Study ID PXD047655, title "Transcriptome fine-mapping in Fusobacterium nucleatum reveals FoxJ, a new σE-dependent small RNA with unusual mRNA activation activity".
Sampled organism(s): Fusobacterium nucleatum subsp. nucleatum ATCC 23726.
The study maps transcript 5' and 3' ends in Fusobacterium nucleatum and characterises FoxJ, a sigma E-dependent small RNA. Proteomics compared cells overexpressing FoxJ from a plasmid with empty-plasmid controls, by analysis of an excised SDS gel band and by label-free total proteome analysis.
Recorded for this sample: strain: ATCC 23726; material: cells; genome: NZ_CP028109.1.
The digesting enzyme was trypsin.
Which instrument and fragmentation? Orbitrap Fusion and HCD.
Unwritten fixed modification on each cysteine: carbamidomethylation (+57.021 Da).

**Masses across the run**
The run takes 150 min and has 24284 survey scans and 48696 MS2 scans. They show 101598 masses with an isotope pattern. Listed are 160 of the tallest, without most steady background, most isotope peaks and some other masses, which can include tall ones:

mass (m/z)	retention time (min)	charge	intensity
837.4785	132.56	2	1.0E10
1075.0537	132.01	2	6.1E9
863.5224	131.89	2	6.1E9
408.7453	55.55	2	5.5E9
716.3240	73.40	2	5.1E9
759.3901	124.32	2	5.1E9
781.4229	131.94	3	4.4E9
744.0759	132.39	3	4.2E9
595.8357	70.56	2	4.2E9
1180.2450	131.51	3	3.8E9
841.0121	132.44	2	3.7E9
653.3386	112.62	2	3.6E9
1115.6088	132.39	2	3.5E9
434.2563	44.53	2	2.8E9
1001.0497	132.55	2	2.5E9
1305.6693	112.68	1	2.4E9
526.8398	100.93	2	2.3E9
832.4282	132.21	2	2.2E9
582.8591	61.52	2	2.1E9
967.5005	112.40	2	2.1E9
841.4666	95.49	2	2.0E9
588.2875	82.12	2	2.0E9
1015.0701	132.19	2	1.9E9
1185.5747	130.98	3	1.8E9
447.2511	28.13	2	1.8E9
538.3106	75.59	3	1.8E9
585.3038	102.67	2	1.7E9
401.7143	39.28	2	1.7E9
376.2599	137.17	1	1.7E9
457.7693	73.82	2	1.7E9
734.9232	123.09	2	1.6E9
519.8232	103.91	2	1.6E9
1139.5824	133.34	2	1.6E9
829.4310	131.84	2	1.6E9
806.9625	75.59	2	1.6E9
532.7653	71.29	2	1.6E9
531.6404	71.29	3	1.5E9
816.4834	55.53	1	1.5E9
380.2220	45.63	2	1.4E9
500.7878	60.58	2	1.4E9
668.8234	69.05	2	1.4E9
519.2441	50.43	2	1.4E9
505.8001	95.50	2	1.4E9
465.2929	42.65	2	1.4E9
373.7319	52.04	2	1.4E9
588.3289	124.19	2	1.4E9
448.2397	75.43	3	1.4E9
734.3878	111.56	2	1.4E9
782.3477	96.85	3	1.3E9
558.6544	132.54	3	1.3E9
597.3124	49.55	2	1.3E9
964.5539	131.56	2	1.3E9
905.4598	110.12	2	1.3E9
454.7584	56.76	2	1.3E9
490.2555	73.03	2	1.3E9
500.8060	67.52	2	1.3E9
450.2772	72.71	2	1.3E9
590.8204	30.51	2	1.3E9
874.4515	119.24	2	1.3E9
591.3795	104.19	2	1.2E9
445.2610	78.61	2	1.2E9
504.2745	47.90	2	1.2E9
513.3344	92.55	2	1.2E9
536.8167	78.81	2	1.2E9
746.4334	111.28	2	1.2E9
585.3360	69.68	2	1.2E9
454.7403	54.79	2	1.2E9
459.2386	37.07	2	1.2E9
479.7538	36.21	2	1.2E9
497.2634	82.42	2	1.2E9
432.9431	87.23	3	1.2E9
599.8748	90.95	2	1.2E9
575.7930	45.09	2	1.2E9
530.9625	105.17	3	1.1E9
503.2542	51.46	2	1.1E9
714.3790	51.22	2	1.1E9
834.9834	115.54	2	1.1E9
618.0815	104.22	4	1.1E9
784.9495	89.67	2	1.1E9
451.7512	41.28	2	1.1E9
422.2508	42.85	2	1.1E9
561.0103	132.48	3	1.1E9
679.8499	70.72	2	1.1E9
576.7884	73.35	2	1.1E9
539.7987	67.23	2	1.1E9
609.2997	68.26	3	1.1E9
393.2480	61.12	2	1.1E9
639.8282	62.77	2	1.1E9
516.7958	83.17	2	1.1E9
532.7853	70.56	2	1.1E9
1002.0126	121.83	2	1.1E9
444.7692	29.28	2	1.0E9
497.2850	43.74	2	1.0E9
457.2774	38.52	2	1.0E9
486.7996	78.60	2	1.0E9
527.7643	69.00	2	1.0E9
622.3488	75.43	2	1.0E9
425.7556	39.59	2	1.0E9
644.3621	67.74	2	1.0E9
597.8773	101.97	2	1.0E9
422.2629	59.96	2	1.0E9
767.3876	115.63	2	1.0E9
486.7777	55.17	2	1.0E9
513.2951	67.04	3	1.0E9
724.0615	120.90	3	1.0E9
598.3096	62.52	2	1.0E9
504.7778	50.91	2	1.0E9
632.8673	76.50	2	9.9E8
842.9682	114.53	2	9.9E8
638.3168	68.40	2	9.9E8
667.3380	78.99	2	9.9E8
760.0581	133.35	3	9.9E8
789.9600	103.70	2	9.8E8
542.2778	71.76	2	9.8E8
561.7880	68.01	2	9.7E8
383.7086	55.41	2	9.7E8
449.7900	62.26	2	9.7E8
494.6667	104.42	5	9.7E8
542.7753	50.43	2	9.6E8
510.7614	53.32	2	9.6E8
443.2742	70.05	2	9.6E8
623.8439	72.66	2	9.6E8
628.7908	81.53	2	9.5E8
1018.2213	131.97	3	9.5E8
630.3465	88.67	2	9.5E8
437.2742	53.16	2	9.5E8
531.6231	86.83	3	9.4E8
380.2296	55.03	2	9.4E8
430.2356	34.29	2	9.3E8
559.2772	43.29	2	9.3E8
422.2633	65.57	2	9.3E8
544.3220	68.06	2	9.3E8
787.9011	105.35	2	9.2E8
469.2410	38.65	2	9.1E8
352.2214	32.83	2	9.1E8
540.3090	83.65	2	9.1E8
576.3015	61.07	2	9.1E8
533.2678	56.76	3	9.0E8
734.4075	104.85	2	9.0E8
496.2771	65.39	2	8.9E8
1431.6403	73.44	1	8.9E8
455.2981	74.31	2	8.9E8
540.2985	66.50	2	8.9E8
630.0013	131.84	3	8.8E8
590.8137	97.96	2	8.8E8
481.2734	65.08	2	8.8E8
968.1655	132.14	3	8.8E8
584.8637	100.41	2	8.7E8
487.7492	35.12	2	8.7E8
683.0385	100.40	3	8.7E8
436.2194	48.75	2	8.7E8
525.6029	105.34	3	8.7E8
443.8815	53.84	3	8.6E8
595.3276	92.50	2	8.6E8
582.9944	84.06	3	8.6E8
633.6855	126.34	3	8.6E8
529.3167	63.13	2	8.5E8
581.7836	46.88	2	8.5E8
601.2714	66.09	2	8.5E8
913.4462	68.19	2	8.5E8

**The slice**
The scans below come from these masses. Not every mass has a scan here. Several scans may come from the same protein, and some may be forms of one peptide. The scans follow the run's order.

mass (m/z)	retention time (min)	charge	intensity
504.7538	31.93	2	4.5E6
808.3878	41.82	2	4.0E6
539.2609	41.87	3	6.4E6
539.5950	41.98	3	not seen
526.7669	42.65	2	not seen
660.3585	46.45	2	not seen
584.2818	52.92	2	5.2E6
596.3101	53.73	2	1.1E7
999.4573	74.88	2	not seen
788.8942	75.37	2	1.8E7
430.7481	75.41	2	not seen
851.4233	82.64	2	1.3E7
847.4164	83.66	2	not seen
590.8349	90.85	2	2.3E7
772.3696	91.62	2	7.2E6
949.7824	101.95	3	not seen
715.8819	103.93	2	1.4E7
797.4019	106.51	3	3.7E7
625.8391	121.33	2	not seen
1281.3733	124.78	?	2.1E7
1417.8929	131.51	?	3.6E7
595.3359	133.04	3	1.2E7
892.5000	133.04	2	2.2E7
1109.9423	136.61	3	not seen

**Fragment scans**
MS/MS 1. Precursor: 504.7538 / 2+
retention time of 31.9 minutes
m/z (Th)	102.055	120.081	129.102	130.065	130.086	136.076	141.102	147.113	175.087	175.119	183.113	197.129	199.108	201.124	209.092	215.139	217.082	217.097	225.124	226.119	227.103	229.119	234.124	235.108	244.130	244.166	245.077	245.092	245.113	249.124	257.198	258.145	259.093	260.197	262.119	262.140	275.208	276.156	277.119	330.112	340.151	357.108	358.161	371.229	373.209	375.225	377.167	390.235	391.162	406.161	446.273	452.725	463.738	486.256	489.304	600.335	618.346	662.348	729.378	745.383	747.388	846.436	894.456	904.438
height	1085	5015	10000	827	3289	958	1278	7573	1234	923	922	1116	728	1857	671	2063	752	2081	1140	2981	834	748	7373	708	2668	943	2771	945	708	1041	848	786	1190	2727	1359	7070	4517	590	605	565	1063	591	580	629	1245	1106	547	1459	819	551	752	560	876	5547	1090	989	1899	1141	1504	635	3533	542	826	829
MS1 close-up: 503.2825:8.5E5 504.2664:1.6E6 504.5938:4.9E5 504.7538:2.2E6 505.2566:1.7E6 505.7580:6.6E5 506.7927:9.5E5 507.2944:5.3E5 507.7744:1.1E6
Peak annotations: imm(E) (102.055), imm(F) (120.081), y1-H2O (129.102), y1-NH3 (130.086), y1 (147.113), a2 (234.124), b2-NH3 (245.092), y2-H2O (257.198), b2 (262.119), y2 (275.208), int. EEV-H2O (340.151), int. EEV (358.161), y3-NH3 (373.209), y3 (390.235), b3 (391.162), int. FEE (406.161), y4 (489.304), y5-H2O (600.335), y5 (618.346), y6-H2O (729.378), y6 (747.388), y7 (894.456)
First choice: NFEEVDKK [near certain, 99%]
Protein: Type I restriction enzyme R protein N-terminal domain-containing protein (HMPREF0397_0211, D5RAH6)

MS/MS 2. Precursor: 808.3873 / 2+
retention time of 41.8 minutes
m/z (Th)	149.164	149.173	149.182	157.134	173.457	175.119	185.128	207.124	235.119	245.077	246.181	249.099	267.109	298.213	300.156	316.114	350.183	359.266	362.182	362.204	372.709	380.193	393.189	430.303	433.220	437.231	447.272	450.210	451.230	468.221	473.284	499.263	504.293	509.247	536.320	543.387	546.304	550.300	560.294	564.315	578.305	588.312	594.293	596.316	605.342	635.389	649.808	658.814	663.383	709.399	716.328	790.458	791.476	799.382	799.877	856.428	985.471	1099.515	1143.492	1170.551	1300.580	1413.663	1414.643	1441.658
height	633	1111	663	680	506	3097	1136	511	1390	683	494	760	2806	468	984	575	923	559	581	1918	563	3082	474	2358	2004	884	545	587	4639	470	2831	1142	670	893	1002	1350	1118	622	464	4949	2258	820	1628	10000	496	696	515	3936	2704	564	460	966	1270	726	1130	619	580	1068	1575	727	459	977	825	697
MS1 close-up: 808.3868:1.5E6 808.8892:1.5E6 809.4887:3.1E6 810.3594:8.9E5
Peak annotations: a2 (157.134), y1 (175.119), b2 (185.128), b3 (300.156), int. ADE (316.114), y7^2+ (437.231), y4 (473.284), y5 (588.312), y10^2+ (594.293), y11-H2O^2+ (649.808), y11^2+ (658.814), y12^2+ (716.328), p-H2O^2+ (799.382), p-NH3^2+ (799.877), y7-NH3 (856.428), y8-NH3 (985.471), y9-NH3 (1099.515), b10 (1143.492), y10-NH3 (1170.551), a13 (1413.663), b13 (1441.658)
First choice: LADEANEERDNALR [near certain, 99%]
Protein: DUF2207 domain-containing protein (HMPREF0397_0905, D5RCH0)

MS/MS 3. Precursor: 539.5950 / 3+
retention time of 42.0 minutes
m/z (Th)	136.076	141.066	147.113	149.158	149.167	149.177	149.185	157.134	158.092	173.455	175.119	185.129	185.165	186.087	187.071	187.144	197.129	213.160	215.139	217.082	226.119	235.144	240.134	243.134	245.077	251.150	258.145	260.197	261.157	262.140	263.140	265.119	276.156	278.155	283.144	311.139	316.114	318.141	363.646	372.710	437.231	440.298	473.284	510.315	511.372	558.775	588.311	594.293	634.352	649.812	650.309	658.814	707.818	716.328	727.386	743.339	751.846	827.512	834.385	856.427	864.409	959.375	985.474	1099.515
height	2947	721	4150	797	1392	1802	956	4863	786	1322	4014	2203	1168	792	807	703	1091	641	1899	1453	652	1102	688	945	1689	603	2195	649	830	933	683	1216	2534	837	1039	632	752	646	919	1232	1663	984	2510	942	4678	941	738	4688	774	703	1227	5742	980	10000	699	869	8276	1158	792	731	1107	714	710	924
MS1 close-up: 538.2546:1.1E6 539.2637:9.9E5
Peak annotations: a2 (157.134), y1-NH3 (158.092), y1 (175.119), b2 (185.129), int. AN (186.087), int. AD (187.071), int. DE-CO (217.082), int. DE (245.077), int. ADE (316.114), y6^2+ (372.710), y7^2+ (437.231), y4 (473.284), y9^2+ (558.775), y5 (588.311), y10^2+ (594.293), y11-H2O^2+ (649.812), y11-H2O^2+ isotope (650.309), y11^2+ (658.814), y12-NH3^2+ (707.818), y12^2+ (716.328), y6-NH3 (727.386), y13-NH3^2+ (743.339), y13^2+ (751.846), y7-NH3 (856.427), y8-NH3 (985.474), y9-NH3 (1099.515)
First choice: LADEANEERDNALR via the M+1 peak [near certain, 99%]
Protein: DUF2207 domain-containing protein (HMPREF0397_0905, D5RCH0)

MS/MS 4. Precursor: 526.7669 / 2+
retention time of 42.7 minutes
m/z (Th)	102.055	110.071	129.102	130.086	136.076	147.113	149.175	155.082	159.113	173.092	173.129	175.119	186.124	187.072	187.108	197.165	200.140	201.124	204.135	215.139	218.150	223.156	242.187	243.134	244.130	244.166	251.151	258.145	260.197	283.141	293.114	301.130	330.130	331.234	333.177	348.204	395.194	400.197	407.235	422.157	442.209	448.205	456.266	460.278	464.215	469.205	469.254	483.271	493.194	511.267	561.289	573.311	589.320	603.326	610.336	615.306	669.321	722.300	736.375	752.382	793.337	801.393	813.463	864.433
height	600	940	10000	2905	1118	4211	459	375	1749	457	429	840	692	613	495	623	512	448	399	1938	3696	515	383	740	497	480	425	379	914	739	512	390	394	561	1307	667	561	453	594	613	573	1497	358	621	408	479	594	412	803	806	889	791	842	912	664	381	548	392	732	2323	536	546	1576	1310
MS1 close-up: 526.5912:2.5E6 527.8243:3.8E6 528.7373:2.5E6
Peak annotations: imm(E) (102.055), y1-H2O (129.102), y1-NH3 (130.086), imm(Y) (136.076), y1 (147.113), a2 (173.129), b2 (201.124), y2-H2O (258.145), y4 (460.278)
First choice: VTNDYALEK [likely, 70%]
Protein: ABC transporter ATP-binding protein (CJ209_05745, A0A2N6TJ65), if the peptide is right
Further peaks fit a co-eluting peptide: SVGAYGVNGAR (2+, m/z 525.77): y1 (175.119), b2 (187.108), b3 (244.130), y6 (573.311), y7 (736.375), y9 (864.433)

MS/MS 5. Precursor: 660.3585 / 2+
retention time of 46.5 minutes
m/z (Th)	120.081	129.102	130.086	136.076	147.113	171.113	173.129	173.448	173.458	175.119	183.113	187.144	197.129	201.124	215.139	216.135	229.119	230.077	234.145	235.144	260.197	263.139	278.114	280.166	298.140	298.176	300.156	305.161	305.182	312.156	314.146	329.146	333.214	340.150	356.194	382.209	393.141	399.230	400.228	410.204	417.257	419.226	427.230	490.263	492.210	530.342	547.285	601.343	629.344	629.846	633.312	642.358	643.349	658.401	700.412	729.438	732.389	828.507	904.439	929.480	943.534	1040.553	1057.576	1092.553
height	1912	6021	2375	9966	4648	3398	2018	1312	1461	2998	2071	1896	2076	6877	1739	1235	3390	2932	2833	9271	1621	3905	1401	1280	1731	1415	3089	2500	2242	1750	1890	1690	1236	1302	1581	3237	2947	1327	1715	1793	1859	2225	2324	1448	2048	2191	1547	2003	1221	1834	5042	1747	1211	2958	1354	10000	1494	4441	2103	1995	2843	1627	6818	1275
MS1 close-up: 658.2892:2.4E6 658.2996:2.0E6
Peak annotations: y1-H2O (129.102), y1-NH3 (130.086), imm(Y) (136.076), y1 (147.113), a2 (235.144), b2 (263.139), int. NDV (329.146), int. QLN (356.194), int. YND (393.141), y3-NH3 (400.228), y3 (417.257), int. AQLN (427.230), b4 (492.210), y4 (530.342), y5 (658.401), y6 (729.438), y7 (828.507), y8 (943.534), y9-NH3 (1040.553), y9 (1057.576)
First choice: VYNDVAQLNRK [near certain, 99%]
Protein: DUF2207 domain-containing protein (HMPREF0397_0905, D5RCH0)

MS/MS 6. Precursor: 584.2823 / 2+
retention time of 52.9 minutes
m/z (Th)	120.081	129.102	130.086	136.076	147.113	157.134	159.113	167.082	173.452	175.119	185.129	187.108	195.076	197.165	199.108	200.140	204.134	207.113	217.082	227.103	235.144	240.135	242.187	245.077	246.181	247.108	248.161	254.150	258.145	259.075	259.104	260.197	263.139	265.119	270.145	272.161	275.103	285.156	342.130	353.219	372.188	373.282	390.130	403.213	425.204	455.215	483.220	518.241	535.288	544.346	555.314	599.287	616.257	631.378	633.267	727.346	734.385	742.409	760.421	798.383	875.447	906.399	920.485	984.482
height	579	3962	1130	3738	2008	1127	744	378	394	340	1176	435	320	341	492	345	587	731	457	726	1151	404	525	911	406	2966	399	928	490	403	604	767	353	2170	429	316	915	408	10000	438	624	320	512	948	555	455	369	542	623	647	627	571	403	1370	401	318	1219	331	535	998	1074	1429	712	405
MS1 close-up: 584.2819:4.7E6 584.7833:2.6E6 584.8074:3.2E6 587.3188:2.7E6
Peak annotations: y1-H2O (129.102), y1-NH3 (130.086), imm(Y) (136.076), y1 (147.113), y2-H2O (242.187), int. SGN (259.104), y2 (260.197), a2 (265.119), b2-H2O (275.103), int. GNL (285.156), int. SGNL (372.188), y3 (373.282), b3-H2O (390.130), y5 (544.346), y6 (631.378), y7-H2O (742.409), y7 (760.421), y8 (875.447)
First choice: EYDESGNLIK [near certain, 98%]
Protein: MORN repeat protein (HMPREF0397_1173, D5RD88)
Further peaks fit a co-eluting peptide: IASVAQGM[+15.9949]FTK (2+, m/z 584.81): b2 (185.129), y2 (248.161), b3 (272.161), y5 (599.287), y6 (727.346), y7 (798.383), y9 (984.482)

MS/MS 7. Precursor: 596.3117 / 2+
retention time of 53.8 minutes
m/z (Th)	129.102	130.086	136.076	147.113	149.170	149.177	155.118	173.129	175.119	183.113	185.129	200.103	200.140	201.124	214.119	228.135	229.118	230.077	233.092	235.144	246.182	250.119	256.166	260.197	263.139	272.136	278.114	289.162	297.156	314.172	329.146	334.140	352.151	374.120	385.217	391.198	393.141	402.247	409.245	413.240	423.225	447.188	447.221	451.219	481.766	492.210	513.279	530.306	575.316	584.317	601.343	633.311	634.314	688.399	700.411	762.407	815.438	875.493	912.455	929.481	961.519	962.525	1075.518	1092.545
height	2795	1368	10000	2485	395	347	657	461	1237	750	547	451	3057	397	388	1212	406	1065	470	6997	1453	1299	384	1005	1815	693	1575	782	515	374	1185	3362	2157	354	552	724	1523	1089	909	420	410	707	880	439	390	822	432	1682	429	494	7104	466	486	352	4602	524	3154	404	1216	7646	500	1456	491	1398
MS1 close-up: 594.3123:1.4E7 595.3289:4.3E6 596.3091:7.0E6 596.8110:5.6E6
Compared with scan 5, the neutral mass is about 128.09 Da lighter. The peaks in common include scan 5's b2 and b4. Shifted by that mass: scan 5's y3 to 289.162 (y2 here), y4 to 402.247 (y3 here), y5 to 530.306 (y4 here), y6 to 601.343 (y5 here), y7 to 700.411 (y6 here).
Peak annotations: imm(Y) (136.076), y1 (175.119), int. AQ (200.103), int. LN-CO (200.140), int. LN (228.135), int. ND (230.077), a2 (235.144), int. YN-CO (250.119), b2 (263.139), y2-NH3 (272.136), int. YN (278.114), y2 (289.162), int. NDV (329.146), y3-NH3 (385.217), int. YND (393.141), y3 (402.247), b4 (492.210), y4-NH3 (513.279), y4 (530.306), y5-NH3 (584.317), y5 (601.343), y6 (700.411), y7 (815.438), y8-NH3 (912.455), y8 (929.481), y9-NH3 (1075.518), y9 (1092.545)
First choice: VYNDVAQLNR [near certain, 99%]
Protein: DUF2207 domain-containing protein (HMPREF0397_0905, D5RCH0)

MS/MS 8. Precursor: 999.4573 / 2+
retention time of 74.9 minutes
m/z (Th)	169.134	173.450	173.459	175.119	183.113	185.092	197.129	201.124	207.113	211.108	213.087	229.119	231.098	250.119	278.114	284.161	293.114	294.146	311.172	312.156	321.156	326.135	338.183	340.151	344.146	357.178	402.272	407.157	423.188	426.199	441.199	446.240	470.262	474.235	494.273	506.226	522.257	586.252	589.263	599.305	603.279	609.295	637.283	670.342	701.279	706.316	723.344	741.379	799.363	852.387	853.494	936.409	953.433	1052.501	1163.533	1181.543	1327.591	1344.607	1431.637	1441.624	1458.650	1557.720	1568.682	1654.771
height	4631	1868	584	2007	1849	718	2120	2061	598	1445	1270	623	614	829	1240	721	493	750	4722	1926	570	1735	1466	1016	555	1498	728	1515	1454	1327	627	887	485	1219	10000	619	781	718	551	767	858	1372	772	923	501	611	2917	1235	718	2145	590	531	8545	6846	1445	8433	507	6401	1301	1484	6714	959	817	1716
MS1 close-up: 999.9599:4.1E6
Peak annotations: int. PV-CO (169.134), y1 (175.119), int. DP-CO (185.092), int. PV (197.129), a2 (201.124), b2-H2O (211.108), int. DP (213.087), b2 (229.119), int. TE (231.098), int. NY-CO (250.119), int. NY (278.114), int. YE (293.114), int. PVN (311.172), int. VDP (312.156), y2-NH3 (321.156), b3-H2O (326.135), y2 (338.183), b3 (344.146), int. NYE (407.157), b4-H2O (423.188), int. DPVN (426.199), b4 (441.199), int. PVNY (474.235), y4 (494.273), int. VNYE (506.226), b5-H2O (522.257), int. PVNYE (603.279), y5 (609.295), b6-NH3 (637.283), y6-NH3 (706.316), y6 (723.344), b7-H2O (799.363), y7 (852.387), y8-NH3 (936.409), y8 (953.433), y9 (1052.501), y10-H2O (1163.533), y10 (1181.543), y11-NH3 (1327.591), y11 (1344.607), y12-NH3 (1441.624), y12 (1458.650), y13 (1557.720), y14 (1654.771)
First choice: EVDPVNYEVTENDGVYR [near certain, 99%]
Protein: DUF2207 domain-containing protein (HMPREF0397_0905, D5RCH0)

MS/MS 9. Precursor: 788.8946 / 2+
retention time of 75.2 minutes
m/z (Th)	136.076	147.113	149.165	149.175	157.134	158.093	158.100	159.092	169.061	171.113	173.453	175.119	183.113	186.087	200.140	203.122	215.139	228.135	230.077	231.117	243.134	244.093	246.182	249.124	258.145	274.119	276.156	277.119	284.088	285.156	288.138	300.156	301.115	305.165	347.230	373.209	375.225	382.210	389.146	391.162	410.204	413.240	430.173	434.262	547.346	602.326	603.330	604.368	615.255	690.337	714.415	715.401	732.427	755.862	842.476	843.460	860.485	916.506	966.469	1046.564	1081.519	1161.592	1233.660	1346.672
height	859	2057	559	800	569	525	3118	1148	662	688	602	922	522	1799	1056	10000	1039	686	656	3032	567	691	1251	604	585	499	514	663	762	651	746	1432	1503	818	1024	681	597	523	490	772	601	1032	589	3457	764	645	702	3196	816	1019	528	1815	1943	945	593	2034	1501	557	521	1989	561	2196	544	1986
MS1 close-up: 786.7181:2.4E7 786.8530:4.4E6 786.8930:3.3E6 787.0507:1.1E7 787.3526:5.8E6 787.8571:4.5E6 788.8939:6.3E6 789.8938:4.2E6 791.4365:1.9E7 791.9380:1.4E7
Peak annotations: y1 (147.113), int. GQ-CO (158.093), imm(W) (159.092), int. GI (171.113), int. GQ (186.087), a2 (203.122), b2 (231.117), int. QD (244.093), y2 (246.182), int. GIS (258.145), int. VGQ (285.156), b3 (288.138), int. GQD (301.115), y3 (347.230), int. QDW (430.173), y4 (434.262), y5 (547.346), y6 (604.368), y7-H2O (714.415), y7-NH3 (715.401), y7 (732.427), y8-H2O (842.476), y8-NH3 (843.460), y8 (860.485), y9 (1046.564), y10 (1161.592), y12 (1346.672)
First choice: MVGQDWQQGISTVK [near certain, 99%]
Protein: DUF2207 domain-containing protein (HMPREF0397_0905, D5RCH0)

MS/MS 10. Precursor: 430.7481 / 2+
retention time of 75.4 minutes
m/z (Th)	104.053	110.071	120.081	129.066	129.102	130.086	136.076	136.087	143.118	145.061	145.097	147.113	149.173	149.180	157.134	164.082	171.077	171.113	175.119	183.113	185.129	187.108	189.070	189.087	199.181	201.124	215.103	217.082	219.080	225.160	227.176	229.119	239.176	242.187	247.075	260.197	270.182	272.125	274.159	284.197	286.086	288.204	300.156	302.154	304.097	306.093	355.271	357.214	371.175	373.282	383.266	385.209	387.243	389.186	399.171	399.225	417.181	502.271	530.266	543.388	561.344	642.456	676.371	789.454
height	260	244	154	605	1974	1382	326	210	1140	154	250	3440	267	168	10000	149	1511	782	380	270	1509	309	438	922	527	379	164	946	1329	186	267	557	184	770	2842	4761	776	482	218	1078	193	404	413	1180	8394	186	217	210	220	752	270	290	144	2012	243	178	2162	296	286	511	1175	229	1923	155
Peak annotations: imm(M) (104.053), y1-H2O (129.102), y1-NH3 (130.086), int. GI-CO (143.118), y1 (147.113), a2 (157.134), int. GI (171.113), b2 (185.129), int. MG (189.070), int. II-CO (199.181), int. LD-CO (201.124), int. DM-CO (219.080), int. II (227.176), int. LD (229.119), y2-H2O (242.187), int. DM (247.075), y2 (260.197), int. GII (284.197), b3 (300.156), int. MGI (302.154), int. DMG (304.097), y3-H2O (355.271), y3 (373.282), int. LDMG (417.181), y5 (561.344), y6 (676.371), y7 (789.454)
First choice: ALDMGIIK [near certain, 99%]
Protein: DUF2207 domain-containing protein (HMPREF0397_0905, D5RCH0)

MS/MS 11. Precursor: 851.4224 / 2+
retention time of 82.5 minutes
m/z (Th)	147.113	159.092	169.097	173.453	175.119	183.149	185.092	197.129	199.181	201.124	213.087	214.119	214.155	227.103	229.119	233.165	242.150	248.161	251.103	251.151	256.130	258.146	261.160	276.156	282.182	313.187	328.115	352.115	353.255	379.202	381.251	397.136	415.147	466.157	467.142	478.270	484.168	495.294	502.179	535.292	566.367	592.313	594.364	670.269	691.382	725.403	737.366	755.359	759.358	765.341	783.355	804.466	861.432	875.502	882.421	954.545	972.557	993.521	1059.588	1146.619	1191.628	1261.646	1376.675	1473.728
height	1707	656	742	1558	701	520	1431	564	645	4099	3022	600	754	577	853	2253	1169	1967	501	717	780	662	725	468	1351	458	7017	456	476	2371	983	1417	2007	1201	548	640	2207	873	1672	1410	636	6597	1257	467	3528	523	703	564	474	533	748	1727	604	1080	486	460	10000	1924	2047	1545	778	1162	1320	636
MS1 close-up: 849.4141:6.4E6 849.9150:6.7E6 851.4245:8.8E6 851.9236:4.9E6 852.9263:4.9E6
Peak annotations: y1 (147.113), int. PA (169.097), int. SP (185.092), a2 (201.124), int. PD (213.087), int. VGG (214.119), b2 (229.119), y2 (248.161), int. SPA (256.130), int. PAL (282.182), int. VGGV (313.187), int. PDD (328.115), y3 (379.202), int. PALV (381.251), int. PDDS (415.147), y4 (478.270), int. PALVGG (495.294), int. PDDSS (502.179), y5 (535.292), y6 (592.313), y7 (691.382), y15^2+ (737.366), y8 (804.466), y9 (875.502), y10-H2O (954.545), y10 (972.557), y11 (1059.588), y12 (1146.619), y13 (1261.646), y14 (1376.675), y15 (1473.728)
First choice: DLPDDSSPALVGGVMTK [near certain, 99%]
Protein: DUF2207 domain-containing protein (HMPREF0397_0905, D5RCH0)

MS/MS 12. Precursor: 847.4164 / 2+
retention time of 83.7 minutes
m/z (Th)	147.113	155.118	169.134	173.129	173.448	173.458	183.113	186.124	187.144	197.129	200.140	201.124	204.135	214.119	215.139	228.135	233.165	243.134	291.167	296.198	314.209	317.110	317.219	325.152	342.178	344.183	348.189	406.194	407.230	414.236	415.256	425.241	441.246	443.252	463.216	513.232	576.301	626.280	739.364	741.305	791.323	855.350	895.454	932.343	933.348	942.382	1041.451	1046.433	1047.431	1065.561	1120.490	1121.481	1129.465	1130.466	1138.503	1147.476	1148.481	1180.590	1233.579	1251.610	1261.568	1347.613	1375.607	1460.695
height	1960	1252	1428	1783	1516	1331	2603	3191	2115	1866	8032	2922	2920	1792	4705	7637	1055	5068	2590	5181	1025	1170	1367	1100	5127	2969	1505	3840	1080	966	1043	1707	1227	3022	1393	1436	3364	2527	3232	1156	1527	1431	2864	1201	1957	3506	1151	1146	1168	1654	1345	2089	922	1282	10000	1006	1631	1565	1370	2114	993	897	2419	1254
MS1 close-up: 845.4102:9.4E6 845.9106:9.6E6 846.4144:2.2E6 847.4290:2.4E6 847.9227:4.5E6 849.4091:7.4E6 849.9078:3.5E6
Peak annotations: y1 (147.113), a2 (173.129), b2-H2O (183.113), b2 (201.124), b3-H2O (296.198), b3 (314.209), int. SND (317.110), int. TIE (344.183), y3 (348.189), a4 (415.256), b4-H2O (425.241), b4 (443.252), y4 (463.216), int. PVSND (513.232), y5 (626.280), y6 (741.305), y7 (855.350), y8 (942.382), y9 (1041.451), y10-H2O (1120.490), y10-NH3 (1121.481), y10 (1138.503), y11-H2O (1233.579), b13 (1460.695)
First choice: VTIELPVSNDYDNSK [near certain, 99%]
Protein: DUF2207 domain-containing protein (HMPREF0397_0905, D5RCH0)

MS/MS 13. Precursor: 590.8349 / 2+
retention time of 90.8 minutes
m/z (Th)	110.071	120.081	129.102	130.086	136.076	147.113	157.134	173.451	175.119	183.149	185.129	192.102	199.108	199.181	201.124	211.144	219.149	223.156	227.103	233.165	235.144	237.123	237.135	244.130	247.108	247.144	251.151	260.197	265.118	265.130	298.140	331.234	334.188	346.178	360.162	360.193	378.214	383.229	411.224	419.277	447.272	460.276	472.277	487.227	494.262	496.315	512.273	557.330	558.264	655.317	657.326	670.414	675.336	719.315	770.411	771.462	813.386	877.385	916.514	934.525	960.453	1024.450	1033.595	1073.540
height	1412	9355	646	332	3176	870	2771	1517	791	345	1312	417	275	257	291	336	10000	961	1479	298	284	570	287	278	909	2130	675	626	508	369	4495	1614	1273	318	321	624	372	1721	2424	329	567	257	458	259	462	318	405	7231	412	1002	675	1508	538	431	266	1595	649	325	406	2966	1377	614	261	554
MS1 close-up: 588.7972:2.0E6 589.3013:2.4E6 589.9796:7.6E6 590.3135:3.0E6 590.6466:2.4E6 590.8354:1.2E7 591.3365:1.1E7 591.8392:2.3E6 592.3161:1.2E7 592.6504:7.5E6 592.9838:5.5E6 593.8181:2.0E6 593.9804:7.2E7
Peak annotations: imm(F) (120.081), y1-H2O (129.102), y1-NH3 (130.086), imm(Y) (136.076), y1 (147.113), int. AI-CO (157.134), int. LP-CO (183.149), int. AI (185.129), int. PE-CO (199.108), int. LP (211.144), a2 (219.149), int. PE (227.103), int. YT-CO (237.123), int. YT-H2O (247.108), b2 (247.144), y2 (260.197), int. YT (265.118), int. PEA (298.140), y3 (331.234), int. LPEA (411.224), y4 (460.276), y5 (557.330), y6 (670.414), y7 (771.462), y8-H2O (916.514), y8 (934.525), y9 (1033.595)
First choice: FVYTLPEAIK [near certain, 99%]
Protein: DUF2207 domain-containing protein (HMPREF0397_0905, D5RCH0)

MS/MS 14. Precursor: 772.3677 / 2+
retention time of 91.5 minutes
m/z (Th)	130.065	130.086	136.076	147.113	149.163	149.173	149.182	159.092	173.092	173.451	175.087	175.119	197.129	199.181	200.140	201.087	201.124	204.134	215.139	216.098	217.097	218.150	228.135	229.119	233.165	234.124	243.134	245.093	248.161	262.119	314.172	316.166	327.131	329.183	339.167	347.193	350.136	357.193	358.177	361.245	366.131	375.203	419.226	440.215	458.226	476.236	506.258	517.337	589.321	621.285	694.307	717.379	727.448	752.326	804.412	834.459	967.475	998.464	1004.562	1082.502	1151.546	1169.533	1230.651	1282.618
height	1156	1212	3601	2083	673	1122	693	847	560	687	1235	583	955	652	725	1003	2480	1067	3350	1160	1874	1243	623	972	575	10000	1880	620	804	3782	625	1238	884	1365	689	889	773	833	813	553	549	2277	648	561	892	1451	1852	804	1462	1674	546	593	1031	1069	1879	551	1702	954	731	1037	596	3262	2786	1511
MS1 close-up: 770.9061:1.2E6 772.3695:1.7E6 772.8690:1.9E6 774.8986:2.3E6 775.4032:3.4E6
Peak annotations: y1-NH3 (130.086), imm(Y) (136.076), y1 (147.113), int. EA-CO (173.092), y2-H2O (200.140), int. EA (201.087), y2-NH3 (201.124), int. LE-CO (215.139), int. SQ (216.098), y2 (218.150), a2 (234.124), int. LE (243.134), b2-NH3 (245.093), b2 (262.119), y3-H2O (329.183), y3 (347.193), b3-H2O (357.193), b3-NH3 (358.177), int. SDY (366.131), b3 (375.203), y4-H2O (458.226), y4 (476.236), y5 (589.321), y6 (717.379), y7 (804.412), y8 (967.475), y9 (1082.502), y10 (1169.533), y11 (1282.618)
First choice: NFLSDYSQLEEAK [near certain, 99%]
Protein: DUF2207 domain-containing protein (HMPREF0397_0905, D5RCH0)

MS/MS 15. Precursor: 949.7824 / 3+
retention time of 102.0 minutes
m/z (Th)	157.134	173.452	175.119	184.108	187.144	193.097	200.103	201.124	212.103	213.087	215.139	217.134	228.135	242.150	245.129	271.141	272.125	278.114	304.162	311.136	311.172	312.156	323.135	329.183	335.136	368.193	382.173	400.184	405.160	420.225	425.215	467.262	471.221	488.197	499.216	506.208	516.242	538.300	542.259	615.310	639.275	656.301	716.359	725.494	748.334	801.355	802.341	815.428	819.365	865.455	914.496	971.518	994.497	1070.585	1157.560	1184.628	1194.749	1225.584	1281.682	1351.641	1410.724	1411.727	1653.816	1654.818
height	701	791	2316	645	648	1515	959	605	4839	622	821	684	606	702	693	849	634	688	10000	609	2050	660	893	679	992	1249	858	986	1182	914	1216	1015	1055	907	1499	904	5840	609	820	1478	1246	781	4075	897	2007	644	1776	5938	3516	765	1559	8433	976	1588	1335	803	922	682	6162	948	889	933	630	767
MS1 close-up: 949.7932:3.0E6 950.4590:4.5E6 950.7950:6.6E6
Peak annotations: y1 (175.119), a2 (193.097), b3 (278.114), b4 (335.136), y3 (425.215), y4 (538.300), y7 (865.455), y8 (994.497), y9 (1157.560), y11 (1351.641)
First choice: GYGGITSLQVFEDEGHYENNVISYR [very likely, 90%]
Protein: DUF2207 domain-containing protein (HMPREF0397_0905, D5RCH0)
Further peaks fit a co-eluting peptide: AGAAEAANYPFCTIEPNVGVVTVPDER (3+, m/z 949.79): b3 (200.103), b4 (271.141), y2 (304.162), b5 (400.184), b6 (471.221), y4 (516.242), b7 (542.259), y5 (615.310), b8 (656.301), y6 (716.359), y7 (815.428), b9 (819.365), y8 (914.496), y9 (971.518), y10 (1070.585), y11 (1184.628), y12 (1281.682), y13 (1410.724)

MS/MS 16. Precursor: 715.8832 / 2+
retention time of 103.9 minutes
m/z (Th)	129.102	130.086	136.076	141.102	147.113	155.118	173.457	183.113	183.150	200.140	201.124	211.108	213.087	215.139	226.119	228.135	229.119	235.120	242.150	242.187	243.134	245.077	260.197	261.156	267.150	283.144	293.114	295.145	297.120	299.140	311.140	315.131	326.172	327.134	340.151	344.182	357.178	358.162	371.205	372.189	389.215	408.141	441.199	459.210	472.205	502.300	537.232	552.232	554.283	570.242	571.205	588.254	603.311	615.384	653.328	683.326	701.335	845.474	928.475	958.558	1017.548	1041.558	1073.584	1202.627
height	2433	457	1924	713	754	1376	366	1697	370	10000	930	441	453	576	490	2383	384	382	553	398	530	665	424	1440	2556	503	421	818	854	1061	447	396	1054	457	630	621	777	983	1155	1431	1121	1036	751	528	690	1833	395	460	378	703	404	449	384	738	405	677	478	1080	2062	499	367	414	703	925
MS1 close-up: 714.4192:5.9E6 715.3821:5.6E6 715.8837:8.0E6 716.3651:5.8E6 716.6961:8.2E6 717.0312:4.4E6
Peak annotations: no ion series assigned
First choice: unassigned
Part of the spectrum fits: NIEDIETLLQNK (2+, m/z 715.38): y1 (147.113), b2 (228.135), y2 (261.156), b3 (357.178), y3 (389.215), b4 (472.205), y4 (502.300), y5 (615.384), y7 (845.474), y8 (958.558), y9 (1073.584), y10 (1202.627)

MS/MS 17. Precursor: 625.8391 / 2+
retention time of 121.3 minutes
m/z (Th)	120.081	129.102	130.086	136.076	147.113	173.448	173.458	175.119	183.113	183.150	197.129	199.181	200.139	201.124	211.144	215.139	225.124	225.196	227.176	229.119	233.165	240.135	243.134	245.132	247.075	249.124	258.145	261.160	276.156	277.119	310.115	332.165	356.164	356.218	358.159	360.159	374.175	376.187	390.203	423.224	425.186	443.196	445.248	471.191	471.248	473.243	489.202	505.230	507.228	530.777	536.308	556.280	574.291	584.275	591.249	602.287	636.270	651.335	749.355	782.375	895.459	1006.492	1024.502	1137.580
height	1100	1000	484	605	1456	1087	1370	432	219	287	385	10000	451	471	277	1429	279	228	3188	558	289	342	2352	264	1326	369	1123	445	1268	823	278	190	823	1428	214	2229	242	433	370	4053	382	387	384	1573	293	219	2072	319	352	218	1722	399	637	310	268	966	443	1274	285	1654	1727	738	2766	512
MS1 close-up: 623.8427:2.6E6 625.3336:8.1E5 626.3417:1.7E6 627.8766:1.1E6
Peak annotations: imm(F) (120.081), y1-H2O (129.102), y1-NH3 (130.086), y1 (147.113), a2 (199.181), int. DI-CO (201.124), int. IE-CO (215.139), int. IE-H2O (225.124), b2 (227.176), int. DI (229.119), int. IF-CO (233.165), int. IE (243.134), int. LM (245.132), int. MD (247.075), int. FE-CO (249.124), y2-H2O (258.145), int. IF (261.160), y2 (276.156), int. FE (277.119), int. ELM-H2O (356.164), b3 (356.218), int. LMD (360.159), int. ELM (374.175), int. DIF (376.187), int. IFE (390.203), y3 (423.224), int. LMDI (473.243), int. ELMD (489.202), int. DIFE (505.230), int. MDIF (507.228), y4 (536.308), y5 (651.335), y6 (782.375), y7 (895.459), y8-H2O (1006.492), y8 (1024.502), y9 (1137.580)
First choice: IIELMDIFEK [near certain, 99%]
Protein: Type I restriction enzyme R protein N-terminal domain-containing protein (HMPREF0397_0211, D5RAH6)

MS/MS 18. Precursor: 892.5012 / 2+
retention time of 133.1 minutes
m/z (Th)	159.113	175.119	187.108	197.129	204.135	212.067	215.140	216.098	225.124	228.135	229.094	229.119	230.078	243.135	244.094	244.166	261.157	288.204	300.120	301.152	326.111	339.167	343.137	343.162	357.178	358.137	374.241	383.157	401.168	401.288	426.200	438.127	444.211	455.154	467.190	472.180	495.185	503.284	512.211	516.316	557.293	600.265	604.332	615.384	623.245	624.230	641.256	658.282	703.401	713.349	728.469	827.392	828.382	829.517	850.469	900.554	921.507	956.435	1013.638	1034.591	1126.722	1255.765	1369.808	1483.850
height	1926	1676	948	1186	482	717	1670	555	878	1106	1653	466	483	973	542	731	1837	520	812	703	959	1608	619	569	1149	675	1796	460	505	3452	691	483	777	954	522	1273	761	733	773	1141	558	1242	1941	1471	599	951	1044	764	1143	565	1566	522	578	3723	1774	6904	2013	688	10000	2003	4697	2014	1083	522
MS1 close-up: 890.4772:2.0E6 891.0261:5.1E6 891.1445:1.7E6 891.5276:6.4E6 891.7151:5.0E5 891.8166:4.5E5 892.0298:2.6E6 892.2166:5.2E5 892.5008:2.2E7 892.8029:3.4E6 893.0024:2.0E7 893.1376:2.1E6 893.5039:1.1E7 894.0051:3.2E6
Peak annotations: a2 (159.113), y1 (175.119), b2 (187.108), int. TI-H2O (197.129), int. TI (215.140), int. NE-CO (216.098), int. EI-H2O (225.124), int. NN (229.094), int. DL (229.119), int. EI (243.135), int. NE (244.094), y2 (288.204), b3 (301.152), int. NEI-H2O (339.167), int. NNN (343.137), int. NEI (357.178), int. NNE (358.137), y3 (401.288), int. NNNE (472.180), b5-NH3 (512.211), y4 (516.316), y5 (615.384), b6-NH3 (641.256), b6 (658.282), y6 (728.469), y7 (829.517), y8 (900.554), y9 (1013.638), y10 (1126.722), y11 (1255.765), y12 (1369.808), y13 (1483.850)
First choice: SVNNNEILATIVDLIR [near certain, 99%]
Protein: DUF2207 domain-containing protein (HMPREF0397_0905, D5RCH0)

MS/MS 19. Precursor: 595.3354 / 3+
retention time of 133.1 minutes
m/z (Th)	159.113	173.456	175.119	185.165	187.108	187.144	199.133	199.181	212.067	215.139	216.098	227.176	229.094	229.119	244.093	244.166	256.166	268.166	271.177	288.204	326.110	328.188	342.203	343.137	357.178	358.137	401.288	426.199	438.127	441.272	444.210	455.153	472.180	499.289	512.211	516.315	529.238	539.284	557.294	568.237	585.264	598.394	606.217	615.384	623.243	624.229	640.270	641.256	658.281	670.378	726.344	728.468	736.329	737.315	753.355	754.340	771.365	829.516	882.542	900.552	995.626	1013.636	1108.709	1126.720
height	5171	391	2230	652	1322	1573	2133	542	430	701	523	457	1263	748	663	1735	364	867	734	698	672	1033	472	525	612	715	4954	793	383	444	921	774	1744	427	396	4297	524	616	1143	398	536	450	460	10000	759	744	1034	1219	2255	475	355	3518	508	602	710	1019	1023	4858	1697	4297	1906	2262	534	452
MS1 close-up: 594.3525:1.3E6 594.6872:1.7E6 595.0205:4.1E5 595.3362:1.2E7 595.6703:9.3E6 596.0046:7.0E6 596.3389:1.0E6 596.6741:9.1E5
Same neutral mass as scan 18, at another charge and at about the same time. Recurring here: scan 18's y3, y4, y5, y6, y7, y8, y9 and y10.
Peak annotations: a2 (159.113), y1 (175.119), b2 (187.108), int. TI-CO (187.144), int. IL-CO (199.181), int. TI (215.139), int. IL (227.176), int. NN (229.094), int. DL (229.119), int. NE (244.093), y2-NH3 (271.177), y2 (288.204), int. IVD (328.188), int. DLI (342.203), int. NNN (343.137), int. NEI (357.178), int. NNE (358.137), y3 (401.288), int. IVDL (441.272), int. NNNE (472.180), y4-NH3 (499.289), b5-NH3 (512.211), y4 (516.315), b5 (529.238), y5 (615.384), b6-H2O (640.270), b6-NH3 (641.256), b6 (658.281), y6 (728.468), b7-H2O (753.355), b7-NH3 (754.340), b7 (771.365), y7 (829.516), y8-H2O (882.542), y8 (900.552), y9-H2O (995.626), y9 (1013.636), y10-H2O (1108.709), y10 (1126.720)
First choice: SVNNNEILATIVDLIR [near certain, 99%]
Protein: DUF2207 domain-containing protein (HMPREF0397_0905, D5RCH0)
Further peaks fit a co-eluting peptide: SGAIDLIVIDSVAALVPK (3+, m/z 594.35): b3 (216.098), y2 (244.166), b5 (444.210), b6 (557.294), y6 (598.394), b7 (670.378)

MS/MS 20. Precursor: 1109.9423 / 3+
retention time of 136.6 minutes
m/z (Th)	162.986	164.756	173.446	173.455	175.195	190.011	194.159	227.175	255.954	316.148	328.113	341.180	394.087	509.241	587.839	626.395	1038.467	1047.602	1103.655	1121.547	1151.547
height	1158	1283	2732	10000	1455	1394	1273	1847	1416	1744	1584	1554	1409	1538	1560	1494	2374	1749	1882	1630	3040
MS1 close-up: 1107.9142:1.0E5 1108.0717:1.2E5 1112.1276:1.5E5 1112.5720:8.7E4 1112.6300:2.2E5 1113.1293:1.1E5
Peak annotations: no ion series assigned
First choice: no confident match

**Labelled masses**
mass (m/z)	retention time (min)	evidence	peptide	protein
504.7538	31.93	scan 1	NFEEVDKK	Type I restriction enzyme R protein N-terminal domain-containing protein (D5RAH6)
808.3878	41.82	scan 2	LADEANEERDNALR	DUF2207 domain-containing protein (D5RCH0)
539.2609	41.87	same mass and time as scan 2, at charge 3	LADEANEERDNALR	DUF2207 domain-containing protein (D5RCH0)
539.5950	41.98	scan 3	LADEANEERDNALR via the M+1 peak	DUF2207 domain-containing protein (D5RCH0)
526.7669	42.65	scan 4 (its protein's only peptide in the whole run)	VTNDYALEK (uncertain)	ABC transporter ATP-binding protein (A0A2N6TJ65), if the peptide is right (rests on one peptide)
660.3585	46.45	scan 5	VYNDVAQLNRK	DUF2207 domain-containing protein (D5RCH0)
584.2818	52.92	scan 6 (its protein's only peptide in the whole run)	EYDESGNLIK	MORN repeat protein (D5RD88) (rests on one peptide)
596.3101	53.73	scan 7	VYNDVAQLNR	DUF2207 domain-containing protein (D5RCH0)
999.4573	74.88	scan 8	EVDPVNYEVTENDGVYR	DUF2207 domain-containing protein (D5RCH0)
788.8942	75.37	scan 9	MVGQDWQQGISTVK	DUF2207 domain-containing protein (D5RCH0)
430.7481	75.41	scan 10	ALDMGIIK	DUF2207 domain-containing protein (D5RCH0)
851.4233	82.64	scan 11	DLPDDSSPALVGGVMTK	DUF2207 domain-containing protein (D5RCH0)
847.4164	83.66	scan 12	VTIELPVSNDYDNSK	DUF2207 domain-containing protein (D5RCH0)
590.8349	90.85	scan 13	FVYTLPEAIK	DUF2207 domain-containing protein (D5RCH0)
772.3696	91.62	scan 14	NFLSDYSQLEEAK	DUF2207 domain-containing protein (D5RCH0)
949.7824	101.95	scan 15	GYGGITSLQVFEDEGHYENNVISYR	DUF2207 domain-containing protein (D5RCH0)
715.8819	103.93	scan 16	unlabelled	-
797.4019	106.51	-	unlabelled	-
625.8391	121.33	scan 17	IIELMDIFEK	Type I restriction enzyme R protein N-terminal domain-containing protein (D5RAH6)
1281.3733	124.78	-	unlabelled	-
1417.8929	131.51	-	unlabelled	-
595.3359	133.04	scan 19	SVNNNEILATIVDLIR	DUF2207 domain-containing protein (D5RCH0)
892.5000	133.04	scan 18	SVNNNEILATIVDLIR	DUF2207 domain-containing protein (D5RCH0)
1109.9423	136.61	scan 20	unlabelled	-

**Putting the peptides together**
- Scans 1 and 17: 2 peptides of Type I restriction enzyme R protein N-terminal domain-containing protein (HMPREF0397_0211, D5RAH6). These scans cover residues 7-16 and 91-98 of its 180 residues.
- Scans 2, 3, 5, 7, 8, 9, 10, 11, 12, 13, 14, 15, 18 and 19: 12 peptides of DUF2207 domain-containing protein (HMPREF0397_0905, D5RCH0). These scans cover residues 64-105, 121-170, 238-251, 301-333, 485-497 and 527-534 of its 606 residues.